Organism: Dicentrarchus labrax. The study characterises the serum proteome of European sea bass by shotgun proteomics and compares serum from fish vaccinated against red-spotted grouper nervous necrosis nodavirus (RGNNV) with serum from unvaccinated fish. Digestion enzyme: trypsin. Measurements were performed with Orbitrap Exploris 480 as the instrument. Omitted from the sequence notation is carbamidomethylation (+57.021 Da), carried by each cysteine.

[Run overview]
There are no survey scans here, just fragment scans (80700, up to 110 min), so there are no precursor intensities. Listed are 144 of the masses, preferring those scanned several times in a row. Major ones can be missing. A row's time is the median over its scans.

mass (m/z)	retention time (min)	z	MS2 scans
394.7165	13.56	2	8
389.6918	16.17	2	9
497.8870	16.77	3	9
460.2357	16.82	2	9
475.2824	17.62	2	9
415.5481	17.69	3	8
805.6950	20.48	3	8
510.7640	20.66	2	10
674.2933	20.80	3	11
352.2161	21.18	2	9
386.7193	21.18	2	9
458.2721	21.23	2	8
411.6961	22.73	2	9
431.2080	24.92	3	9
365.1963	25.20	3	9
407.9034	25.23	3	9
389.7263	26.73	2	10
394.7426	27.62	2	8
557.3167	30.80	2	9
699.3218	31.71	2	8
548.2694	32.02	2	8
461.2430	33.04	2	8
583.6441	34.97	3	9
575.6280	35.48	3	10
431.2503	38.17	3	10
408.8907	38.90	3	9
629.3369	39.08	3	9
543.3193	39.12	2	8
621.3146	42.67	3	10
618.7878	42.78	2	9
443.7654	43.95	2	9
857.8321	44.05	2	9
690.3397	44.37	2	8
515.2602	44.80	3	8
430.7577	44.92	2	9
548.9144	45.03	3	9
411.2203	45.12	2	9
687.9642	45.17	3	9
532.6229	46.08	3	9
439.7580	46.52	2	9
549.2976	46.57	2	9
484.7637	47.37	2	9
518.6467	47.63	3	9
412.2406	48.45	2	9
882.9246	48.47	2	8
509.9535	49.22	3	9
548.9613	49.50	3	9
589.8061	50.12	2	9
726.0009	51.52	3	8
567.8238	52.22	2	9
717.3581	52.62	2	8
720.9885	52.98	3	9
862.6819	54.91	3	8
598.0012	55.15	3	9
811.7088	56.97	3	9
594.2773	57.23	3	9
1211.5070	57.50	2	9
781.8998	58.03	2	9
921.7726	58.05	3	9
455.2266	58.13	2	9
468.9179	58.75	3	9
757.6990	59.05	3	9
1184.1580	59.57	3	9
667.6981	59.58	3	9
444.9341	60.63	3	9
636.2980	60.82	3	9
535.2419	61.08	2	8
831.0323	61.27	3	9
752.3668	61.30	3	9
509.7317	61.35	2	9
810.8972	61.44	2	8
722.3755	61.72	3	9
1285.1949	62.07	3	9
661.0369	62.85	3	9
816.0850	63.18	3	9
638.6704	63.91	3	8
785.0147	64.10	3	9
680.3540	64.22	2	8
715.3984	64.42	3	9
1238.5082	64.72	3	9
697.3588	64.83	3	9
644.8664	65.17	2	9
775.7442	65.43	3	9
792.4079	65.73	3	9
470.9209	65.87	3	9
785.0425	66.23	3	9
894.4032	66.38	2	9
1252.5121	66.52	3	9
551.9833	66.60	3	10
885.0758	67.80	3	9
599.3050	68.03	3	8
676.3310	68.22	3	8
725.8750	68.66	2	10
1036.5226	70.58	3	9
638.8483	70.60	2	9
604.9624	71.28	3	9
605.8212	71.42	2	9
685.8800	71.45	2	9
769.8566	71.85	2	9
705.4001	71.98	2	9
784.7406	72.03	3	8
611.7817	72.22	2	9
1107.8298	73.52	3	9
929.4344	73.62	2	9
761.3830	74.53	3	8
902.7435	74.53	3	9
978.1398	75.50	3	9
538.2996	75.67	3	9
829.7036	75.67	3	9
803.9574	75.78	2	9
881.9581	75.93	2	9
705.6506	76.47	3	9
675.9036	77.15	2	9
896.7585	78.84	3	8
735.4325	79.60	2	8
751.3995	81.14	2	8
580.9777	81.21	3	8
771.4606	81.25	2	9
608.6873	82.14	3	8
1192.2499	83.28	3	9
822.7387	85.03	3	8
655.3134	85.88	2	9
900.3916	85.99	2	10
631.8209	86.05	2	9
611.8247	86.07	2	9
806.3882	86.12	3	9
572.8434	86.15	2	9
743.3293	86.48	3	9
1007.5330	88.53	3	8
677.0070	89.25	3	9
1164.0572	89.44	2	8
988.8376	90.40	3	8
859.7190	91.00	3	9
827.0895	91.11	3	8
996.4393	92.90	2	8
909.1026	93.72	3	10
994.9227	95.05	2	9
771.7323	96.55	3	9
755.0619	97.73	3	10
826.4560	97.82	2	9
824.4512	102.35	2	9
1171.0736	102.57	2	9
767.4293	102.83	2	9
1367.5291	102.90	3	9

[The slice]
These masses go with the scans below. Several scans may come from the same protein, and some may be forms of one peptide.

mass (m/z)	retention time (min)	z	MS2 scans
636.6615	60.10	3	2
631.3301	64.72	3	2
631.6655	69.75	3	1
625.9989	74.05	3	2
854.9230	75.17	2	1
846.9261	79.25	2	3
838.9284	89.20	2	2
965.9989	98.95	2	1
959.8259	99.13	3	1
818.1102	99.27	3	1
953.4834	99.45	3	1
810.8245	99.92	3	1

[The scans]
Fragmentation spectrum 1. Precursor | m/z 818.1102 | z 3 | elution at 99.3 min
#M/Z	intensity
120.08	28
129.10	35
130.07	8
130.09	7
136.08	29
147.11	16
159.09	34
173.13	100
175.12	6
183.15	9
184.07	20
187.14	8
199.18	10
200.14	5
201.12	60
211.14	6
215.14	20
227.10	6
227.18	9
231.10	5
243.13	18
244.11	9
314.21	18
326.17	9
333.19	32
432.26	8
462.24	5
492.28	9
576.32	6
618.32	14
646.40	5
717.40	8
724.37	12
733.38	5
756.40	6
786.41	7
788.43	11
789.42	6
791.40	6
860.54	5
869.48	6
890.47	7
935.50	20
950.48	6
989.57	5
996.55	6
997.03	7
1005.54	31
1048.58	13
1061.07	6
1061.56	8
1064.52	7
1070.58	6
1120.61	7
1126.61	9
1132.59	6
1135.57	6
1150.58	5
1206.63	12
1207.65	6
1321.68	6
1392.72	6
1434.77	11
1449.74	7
Peak labels: y1 +K 147.11, y2 +W 333.19, y3 +V 432.26, y5 +TL 646.40, y8 +ETL 989.57, y9 +M 1120.61, y12 +SQV 1434.77, y13++ +H 786.41, y17++ 1005.54, y19++ +LE 1126.61, b2 +SI 201.12, b3 +L 314.21, y1-H2O 129.10, y1-NH3 130.09, y17-H2O++ 996.55, y17-NH3++ 997.03, y18-NH3++ 1061.56, a2 173.13, internal PL-CO 183.15, internal TL-CO 187.14, internal IL-CO 199.18, internal PL 211.14, internal TL 215.14, internal EP 227.10, internal IL 227.18, internal ET 231.10, internal LE 243.13, internal PLD 326.17, internal PLDLH 576.32, immonium W 159.09
Assignment: SILEPLDLHSQVMETLTLVWK
Certainty: firm, 99%
Likely co-fragmented peptide: WGADGTIFAVGVEWK [z=2] - b2 244.11, y3 462.24, y5 618.32, y7 788.43, y8 935.50, y9 1048.58, y12 1321.68, y13 1392.72, y14 1449.74

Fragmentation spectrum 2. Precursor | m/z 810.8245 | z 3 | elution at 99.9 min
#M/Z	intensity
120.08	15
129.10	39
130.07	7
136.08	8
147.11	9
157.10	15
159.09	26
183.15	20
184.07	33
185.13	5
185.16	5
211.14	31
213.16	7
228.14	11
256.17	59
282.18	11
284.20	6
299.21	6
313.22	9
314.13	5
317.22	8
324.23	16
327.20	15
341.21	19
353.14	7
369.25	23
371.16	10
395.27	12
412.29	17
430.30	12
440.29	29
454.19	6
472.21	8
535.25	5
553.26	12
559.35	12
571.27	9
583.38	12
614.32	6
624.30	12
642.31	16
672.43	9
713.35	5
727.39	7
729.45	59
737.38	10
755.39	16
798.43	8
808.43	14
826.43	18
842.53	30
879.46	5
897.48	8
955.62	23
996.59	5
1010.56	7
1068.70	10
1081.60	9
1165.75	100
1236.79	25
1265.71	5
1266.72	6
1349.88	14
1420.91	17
Peak labels: y1 +K 147.11, y3 +GL 317.22, y4 +L 430.30, y5 +E 559.35, y6 +I 672.43, y7 +G 729.45, y8 +L 842.53, y9 +L 955.62, y10 +L 1068.70, y11 +P 1165.75, y11++ 583.38, y12 +A 1236.79, y13 +L 1349.88, y14 +A 1420.91, b2 +GV 157.10, b3 +V 256.17, b4 +L 369.25, b5 +A 440.29, b11 1010.56, b12 +A 1081.60, b14 +LA 1265.71, y3-H2O 299.21, y4-H2O 412.29, a2 129.10, internal PL-CO 183.15, internal LA 185.13, internal VL-CO 185.16, internal PL 211.14, internal VL 213.16, internal LAP 282.18, internal VLA 284.20, internal PLL 324.23, internal PDGT 371.16, internal LAPL 395.27, internal PDGTT 472.21, internal PDGTTV 571.27, b14 isotope 1266.72
Assignment: GVVLAPDGTTVALAPLLLGIELGLK
Certainty: firm, 99%

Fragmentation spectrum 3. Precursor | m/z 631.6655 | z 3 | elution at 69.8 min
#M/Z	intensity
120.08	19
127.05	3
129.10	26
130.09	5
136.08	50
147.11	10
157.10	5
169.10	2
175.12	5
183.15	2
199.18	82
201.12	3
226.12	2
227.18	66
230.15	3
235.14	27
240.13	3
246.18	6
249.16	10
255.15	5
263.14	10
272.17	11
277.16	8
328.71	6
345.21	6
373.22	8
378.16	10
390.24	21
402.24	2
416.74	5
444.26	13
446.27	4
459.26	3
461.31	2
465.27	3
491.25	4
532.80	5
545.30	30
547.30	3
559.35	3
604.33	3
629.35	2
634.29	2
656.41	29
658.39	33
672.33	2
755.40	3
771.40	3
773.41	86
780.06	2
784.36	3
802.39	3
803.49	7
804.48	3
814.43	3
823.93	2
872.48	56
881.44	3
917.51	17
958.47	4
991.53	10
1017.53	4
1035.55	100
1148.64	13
Peak labels: y1 +R 175.12, y4 +TLG 446.27, y5 +L 559.35, y6 +P 656.41, y6++ 328.71, y7 +F 803.49, y7++ 402.24, y9 +GM 991.53, y15++ 773.41, b6 634.29, b8 +PA 802.39, b10 +VG 958.47, b8-H2O 784.36, internal FPLT 459.26, immonium F 120.08
Assignment: AKM[Oxidation]EGTPAVGMFPLTLGR picked at isotope +1
Certainty: firm, 99%

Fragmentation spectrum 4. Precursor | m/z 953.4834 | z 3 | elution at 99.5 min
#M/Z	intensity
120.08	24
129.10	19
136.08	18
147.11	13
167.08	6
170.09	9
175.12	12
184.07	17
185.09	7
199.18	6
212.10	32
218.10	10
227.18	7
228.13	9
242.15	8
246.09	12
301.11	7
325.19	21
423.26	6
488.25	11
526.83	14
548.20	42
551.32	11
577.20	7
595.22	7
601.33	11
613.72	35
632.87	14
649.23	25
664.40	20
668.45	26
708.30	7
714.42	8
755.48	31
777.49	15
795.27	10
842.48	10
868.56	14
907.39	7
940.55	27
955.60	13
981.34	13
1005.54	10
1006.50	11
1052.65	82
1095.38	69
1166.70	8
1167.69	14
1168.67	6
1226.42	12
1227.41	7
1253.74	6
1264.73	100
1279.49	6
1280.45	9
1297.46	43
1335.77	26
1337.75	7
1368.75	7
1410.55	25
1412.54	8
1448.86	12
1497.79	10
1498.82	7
Peak labels: y1 +R 175.12, y6 668.45, y7 +S 755.48, y8 +L 868.56, y9 +S 955.60, y10 +P 1052.65, y10++ 526.83, y11 +N 1166.70, y12 +S 1253.74, y13 +D 1368.75, y14 +E 1497.79, b2 +NM 246.09, b5 +DSF 595.22, b6 +I 708.30, b8 +QA 907.39, b5-H2O 577.20, a2 218.10, immonium F 120.08
Assignment: NMDSFIQAVQQVEDSNPSLSPLALVR
Certainty: firm, 99%

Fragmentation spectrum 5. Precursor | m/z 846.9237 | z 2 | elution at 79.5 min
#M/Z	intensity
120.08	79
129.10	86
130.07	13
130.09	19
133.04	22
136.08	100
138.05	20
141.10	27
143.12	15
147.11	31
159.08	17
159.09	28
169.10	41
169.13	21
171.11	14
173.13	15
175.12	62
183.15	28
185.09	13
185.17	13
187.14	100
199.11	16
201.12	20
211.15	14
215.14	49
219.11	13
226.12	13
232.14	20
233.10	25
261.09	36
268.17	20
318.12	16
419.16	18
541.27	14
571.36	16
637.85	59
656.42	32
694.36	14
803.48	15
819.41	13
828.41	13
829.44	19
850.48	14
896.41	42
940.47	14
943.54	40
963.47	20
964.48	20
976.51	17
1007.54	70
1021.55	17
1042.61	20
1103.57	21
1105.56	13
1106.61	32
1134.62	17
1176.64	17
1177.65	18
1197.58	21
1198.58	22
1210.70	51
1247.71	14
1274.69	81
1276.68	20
Peak labels: y1 +R 175.12, y2 +G 232.14, y6 656.42, y7 +F 803.48, y9 +GM[Oxidation] 1007.54, y10 +V 1106.61, y11 +A 1177.65, y12 +P 1274.69, y12++ 637.85, b2 +ME 261.09, b3 +G 318.12, b4 +T 419.16, y9-CH4SO 943.54, y10-CH4SO 1042.61, y12-CH4SO 1210.70, a2 233.10, internal PAV 268.17, immonium F 120.08
Assignment: MEGTPAVGM[Oxidation]FPLTLGR
Certainty: firm, 99%

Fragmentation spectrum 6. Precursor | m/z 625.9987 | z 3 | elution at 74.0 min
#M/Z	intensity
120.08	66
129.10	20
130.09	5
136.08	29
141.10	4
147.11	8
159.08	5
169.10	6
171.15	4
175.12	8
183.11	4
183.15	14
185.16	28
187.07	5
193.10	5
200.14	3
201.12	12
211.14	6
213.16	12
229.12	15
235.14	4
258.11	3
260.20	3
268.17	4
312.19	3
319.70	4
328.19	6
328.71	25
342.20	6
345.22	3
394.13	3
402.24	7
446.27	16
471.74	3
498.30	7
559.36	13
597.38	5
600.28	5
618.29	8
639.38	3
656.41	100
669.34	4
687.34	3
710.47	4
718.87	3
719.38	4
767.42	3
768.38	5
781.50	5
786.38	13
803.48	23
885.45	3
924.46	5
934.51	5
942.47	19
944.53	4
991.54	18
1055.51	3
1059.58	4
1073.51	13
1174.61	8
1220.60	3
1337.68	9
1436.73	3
Compared with scan 5, this peptide measures about 183.14 Da heavier. Recurring here: that scan's y1, y6 and y7.
Peak labels: y1 +R 175.12, y3 +LG 345.22, y4 +T 446.27, y5 +L 559.36, y6 +P 656.41, y6++ 328.71, y7 +F 803.48, y7++ 402.24, y8 +M 934.51, y9 +G 991.54, b2 +AK 200.14, b6 618.29, b8 +PA 786.38, b9 +V 885.45, b10 +G 942.47, b10++ 471.74, b11 +M 1073.51, y6-NH3 639.38, y6-H2O++ 319.70, b2-NH3 183.11, b6-H2O 600.28, b8-H2O 768.38, b10-H2O 924.46, b11-H2O 1055.51, internal PA-CO 141.10, internal GT 159.08, internal PA 169.10, internal PL-CO 183.15, internal EG 187.07, internal PL 211.14, internal PAV 268.17, internal PLT 312.19, immonium F 120.08
Assignment: AKMEGTPAVGMFPLTLGR
Certainty: firm, 99%
Likely co-fragmented peptide: IVEVVYDDYALVHTIK [z=3] - y1 147.11, b2 213.16, y2 260.20, b3 342.20, y4 498.30, y5 597.38, y7 781.50, y9 1059.58, y10 1174.61, y11 1337.68

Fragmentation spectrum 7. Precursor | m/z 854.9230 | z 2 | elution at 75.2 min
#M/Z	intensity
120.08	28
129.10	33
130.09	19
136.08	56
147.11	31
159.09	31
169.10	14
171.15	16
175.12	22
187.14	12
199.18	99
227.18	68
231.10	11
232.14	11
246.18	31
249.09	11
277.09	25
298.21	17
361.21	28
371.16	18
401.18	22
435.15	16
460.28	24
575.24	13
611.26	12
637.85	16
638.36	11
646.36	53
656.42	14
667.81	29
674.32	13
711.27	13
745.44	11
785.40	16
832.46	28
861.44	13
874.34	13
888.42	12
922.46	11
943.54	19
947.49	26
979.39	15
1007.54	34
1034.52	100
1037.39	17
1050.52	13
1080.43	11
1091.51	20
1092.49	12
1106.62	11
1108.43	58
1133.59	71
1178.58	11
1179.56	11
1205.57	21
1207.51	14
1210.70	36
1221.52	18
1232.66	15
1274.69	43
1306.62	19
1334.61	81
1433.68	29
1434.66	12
Compared with scan 5, the neutral mass is about 16.00 Da heavier. Shared peaks include that scan's y1, y2, y9, y10, y12 and y12++. Shifted by that mass: scan 5's b2 to 277.09, b4 to 435.15.
Peak labels: y1 +R 175.12, y2 +G 232.14, y9 1007.54, y10 +V 1106.62, y12 +PA 1274.69, y12++ 637.85, b2 +M[Oxidation]E 277.09, b4 +GT 435.15, y9-CH4SO 943.54, y12-CH4SO 1210.70, b4-CH4SO 371.16, a2 249.09, immonium F 120.08
Assignment: M[Oxidation]EGTPAVGM[Oxidation]FPLTLGR
Certainty: good, 90%

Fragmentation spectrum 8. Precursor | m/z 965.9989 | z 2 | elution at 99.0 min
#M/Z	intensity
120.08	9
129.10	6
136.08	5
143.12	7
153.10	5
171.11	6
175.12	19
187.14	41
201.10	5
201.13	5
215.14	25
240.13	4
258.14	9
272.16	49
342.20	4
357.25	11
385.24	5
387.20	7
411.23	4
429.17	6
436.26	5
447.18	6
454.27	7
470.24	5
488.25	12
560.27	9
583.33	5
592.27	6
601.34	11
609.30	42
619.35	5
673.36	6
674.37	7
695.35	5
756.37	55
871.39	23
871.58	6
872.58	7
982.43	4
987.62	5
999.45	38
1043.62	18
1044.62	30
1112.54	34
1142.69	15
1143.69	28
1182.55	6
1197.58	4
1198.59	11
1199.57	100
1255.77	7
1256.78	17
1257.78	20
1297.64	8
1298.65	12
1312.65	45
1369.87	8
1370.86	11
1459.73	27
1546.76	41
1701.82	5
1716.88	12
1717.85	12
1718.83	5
Peak labels: y1 +R 175.12, y5 609.30, y6 +F 756.37, y7 +D 871.39, y8 +Q 999.45, y9 +L 1112.54, y10 +S 1199.57, y11 +L 1312.65, y12 +F 1459.73, y13 +S 1546.76, b2 +TL 215.14, b3 +G 272.16, b4 +L 385.24, b6 +SF 619.35, y5-NH3 592.27, y8-NH3 982.43, y10-NH3 1182.55, b5-H2O 454.27, b6-H2O 601.34, a2 187.14, a4 357.25, internal LG-CO 143.12, internal LG 171.11, internal LS 201.13, internal GLS-H2O 240.13, internal GLS 258.14, immonium F 120.08, immonium Y 136.08
Assignment: TLGLSFLSLQDFPSSYR
Certainty: firm, 99%

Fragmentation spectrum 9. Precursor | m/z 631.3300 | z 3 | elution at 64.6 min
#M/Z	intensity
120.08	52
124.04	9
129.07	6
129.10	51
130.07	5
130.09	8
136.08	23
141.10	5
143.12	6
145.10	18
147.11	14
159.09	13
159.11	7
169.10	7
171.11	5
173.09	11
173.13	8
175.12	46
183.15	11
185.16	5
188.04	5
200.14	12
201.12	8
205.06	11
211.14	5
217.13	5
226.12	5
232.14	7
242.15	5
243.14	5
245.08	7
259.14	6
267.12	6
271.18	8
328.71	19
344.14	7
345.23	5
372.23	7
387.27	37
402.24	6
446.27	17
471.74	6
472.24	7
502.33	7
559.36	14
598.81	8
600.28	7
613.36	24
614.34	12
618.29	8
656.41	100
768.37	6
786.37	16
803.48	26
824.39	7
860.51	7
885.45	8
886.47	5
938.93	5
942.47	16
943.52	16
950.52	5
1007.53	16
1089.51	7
Compared with scan 6, the neutral mass is about 15.99 Da heavier. The peaks in common include scan 6's y1, y3, y4, y5, y6, y6++, y7 and y7++. Shifted by that mass: scan 6's b11 to 1089.51, y8 to 950.52, y9 to 1007.53.
Peak labels: y1 +R 175.12, y2 +G 232.14, y3 +L 345.23, y4 +T 446.27, y5 +L 559.36, y6 +P 656.41, y6++ 328.71, y7 +F 803.48, y7++ 402.24, y8 +M[Oxidation] 950.52, y9 +G 1007.53, b2 +AK 200.14, b6 618.29, b8 +PA 786.37, b9 +V 885.45, b10 +G 942.47, b10++ 471.74, b11 +M[Oxidation] 1089.51, y5-H2O++ 271.18, b6-H2O 600.28, b8-H2O 768.37, internal PA-CO 141.10, internal AV-CO 143.12, internal PA 169.10, internal AV 171.11, internal PL-CO 183.15, internal GM[Oxidation] 205.06, internal PL 211.14, immonium F 120.08
Assignment: AKMEGTPAVGM[Oxidation]FPLTLGR
Certainty: firm, 99%

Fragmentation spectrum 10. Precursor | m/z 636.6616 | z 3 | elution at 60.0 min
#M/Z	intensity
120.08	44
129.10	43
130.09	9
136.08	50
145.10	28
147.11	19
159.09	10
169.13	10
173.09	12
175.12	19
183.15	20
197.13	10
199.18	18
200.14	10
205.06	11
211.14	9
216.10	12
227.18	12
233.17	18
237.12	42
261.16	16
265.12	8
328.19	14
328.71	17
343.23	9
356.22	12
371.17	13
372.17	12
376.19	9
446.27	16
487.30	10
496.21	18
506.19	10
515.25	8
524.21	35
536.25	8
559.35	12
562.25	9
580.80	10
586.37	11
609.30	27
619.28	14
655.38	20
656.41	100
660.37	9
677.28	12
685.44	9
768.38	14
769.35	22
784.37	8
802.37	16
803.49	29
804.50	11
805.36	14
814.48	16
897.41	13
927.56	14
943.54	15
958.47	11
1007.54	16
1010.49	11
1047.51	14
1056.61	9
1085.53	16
Against scan 9, this peptide measures about 15.99 Da heavier. The peaks in common include scan 9's b2, y1, y4, y5, y6, y6++, y7 and y9. Moved by the same mass: that scan's b8 to 802.37, b10 to 958.47.
Peak labels: y1 +R 175.12, y4 +TLG 446.27, y5 +L 559.35, y6 +P 656.41, y6++ 328.71, y7 +F 803.49, y9 +GM[Oxidation] 1007.54, b2 +AK 200.14, b8 802.37, b10 +VG 958.47, y3-NH3 328.19, y9-CH4SO 943.54, b8-H2O 784.37, immonium F 120.08
Assignment: AKM[Oxidation]EGTPAVGM[Oxidation]FPLTLGR
Certainty: firm, 99%

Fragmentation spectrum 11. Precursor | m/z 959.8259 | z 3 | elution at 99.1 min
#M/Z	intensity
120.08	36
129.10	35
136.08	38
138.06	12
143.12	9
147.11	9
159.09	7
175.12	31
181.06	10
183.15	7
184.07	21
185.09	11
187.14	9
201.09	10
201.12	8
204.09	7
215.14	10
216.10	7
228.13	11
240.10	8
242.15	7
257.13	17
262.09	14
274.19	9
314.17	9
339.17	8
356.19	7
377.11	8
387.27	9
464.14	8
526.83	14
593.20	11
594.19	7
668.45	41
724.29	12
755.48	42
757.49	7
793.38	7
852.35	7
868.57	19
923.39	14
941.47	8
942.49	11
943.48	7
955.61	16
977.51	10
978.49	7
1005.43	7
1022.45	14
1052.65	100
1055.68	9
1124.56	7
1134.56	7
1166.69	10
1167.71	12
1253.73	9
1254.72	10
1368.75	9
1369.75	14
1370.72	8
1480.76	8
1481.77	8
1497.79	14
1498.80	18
Peak labels: y1 +R 175.12, y2 +V 274.19, y3 +L 387.27, y6 +PLA 668.45, y7 +S 755.48, y8 +L 868.57, y9 +S 955.61, y10 +P 1052.65, y10++ 526.83, y11 +N 1166.69, y12 +S 1253.73, y13 +D 1368.75, y14 +E 1497.79, b2 +NM[Oxidation] 262.09, b3 +D 377.11, b4 +S 464.14, b6 +FI 724.29, b7 +Q 852.35, b8 +A 923.39, b9 +V 1022.45, y14-NH3 1480.76, b5-H2O 593.20, b5-NH3 594.19, b9-NH3 1005.43, internal PS 185.09, internal SL 201.12, internal VQ 228.13, internal IQ 242.15, internal QQ 257.13, internal VQQ 356.19, immonium F 120.08, y13 isotope 1369.75, y14-NH3 isotope 1481.77, y14 isotope 1498.80
Assignment: NM[Oxidation]DSFIQAVQQVEDSNPSLSPLALVR picked at isotope +3
Certainty: good, 90%

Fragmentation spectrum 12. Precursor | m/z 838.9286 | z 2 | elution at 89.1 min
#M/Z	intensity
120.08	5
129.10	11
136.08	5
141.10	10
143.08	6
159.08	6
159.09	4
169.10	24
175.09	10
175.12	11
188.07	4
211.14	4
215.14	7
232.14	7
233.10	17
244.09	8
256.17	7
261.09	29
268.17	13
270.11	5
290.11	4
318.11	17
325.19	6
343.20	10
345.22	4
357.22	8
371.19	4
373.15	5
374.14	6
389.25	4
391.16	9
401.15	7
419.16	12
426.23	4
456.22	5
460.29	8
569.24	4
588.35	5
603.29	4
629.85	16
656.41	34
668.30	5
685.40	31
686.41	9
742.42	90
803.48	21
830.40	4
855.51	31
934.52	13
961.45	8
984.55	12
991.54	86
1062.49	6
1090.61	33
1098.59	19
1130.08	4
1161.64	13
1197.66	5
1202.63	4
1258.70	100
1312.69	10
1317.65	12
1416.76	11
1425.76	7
Against scan 5, this peptide measures about 15.99 Da lighter. Shared peaks include that scan's b2, b3, b4, y1, y2, y6 and y7. Shifted by that mass, divided by the ion's charge: that scan's y9 to 991.54, y10 to 1090.61, y11 to 1161.64, y12 to 1258.70, y12++ to 629.85.
Peak labels: y1 +R 175.12, y2 +G 232.14, y3 +L 345.22, y6 +PLT 656.41, y7 +F 803.48, y8 +M 934.52, y9 +G 991.54, y10 +V 1090.61, y11 +A 1161.64, y12 +P 1258.70, y12++ 629.85, y14 +GT 1416.76, b2 +ME 261.09, b3 +G 318.11, b4 +T 419.16, b4-H2O 401.15, b6-H2O 569.24, a2 233.10, a3 290.11, a4 391.16, internal PA-CO 141.10, internal GT 159.08, internal PA 169.10, internal PL 211.14, internal LT 215.14, internal PAV 268.17, internal PAVG 325.19, internal PAVGMF 603.29, immonium F 120.08
Assignment: MEGTPAVGMFPLTLGR
Certainty: firm, 99%

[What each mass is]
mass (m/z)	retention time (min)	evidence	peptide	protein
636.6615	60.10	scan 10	AKM[Oxidation]EGTPAVGM[Oxidation]FPLTLGR	pglyrp2
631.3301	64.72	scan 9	AKMEGTPAVGM[Oxidation]FPLTLGR	pglyrp2
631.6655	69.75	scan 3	AKM[Oxidation]EGTPAVGMFPLTLGR picked at isotope +1	pglyrp2
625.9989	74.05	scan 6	AKMEGTPAVGMFPLTLGR	pglyrp2
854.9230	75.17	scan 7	M[Oxidation]EGTPAVGM[Oxidation]FPLTLGR	pglyrp2
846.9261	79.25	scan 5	MEGTPAVGM[Oxidation]FPLTLGR	pglyrp2
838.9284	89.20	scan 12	MEGTPAVGMFPLTLGR	pglyrp2
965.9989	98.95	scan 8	TLGLSFLSLQDFPSSYR	pglyrp2
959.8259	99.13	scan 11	NM[Oxidation]DSFIQAVQQVEDSNPSLSPLALVR picked at isotope +3	pglyrp2
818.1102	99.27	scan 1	SILEPLDLHSQVMETLTLVWK	pglyrp2
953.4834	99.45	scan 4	NMDSFIQAVQQVEDSNPSLSPLALVR	pglyrp2
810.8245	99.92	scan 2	GVVLAPDGTTVALAPLLLGIELGLK	pglyrp2

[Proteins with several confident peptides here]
- Scans 1, 2, 3, 4, 5, 6, 7, 8, 9, 10, 11 and 12: 6 peptides of N-acetylmuramoyl-L-alanine amidase (pglyrp2, A0A8P4G1N3). These scans cover residues 31-56, 116-175 and 265-285 of its 485 residues.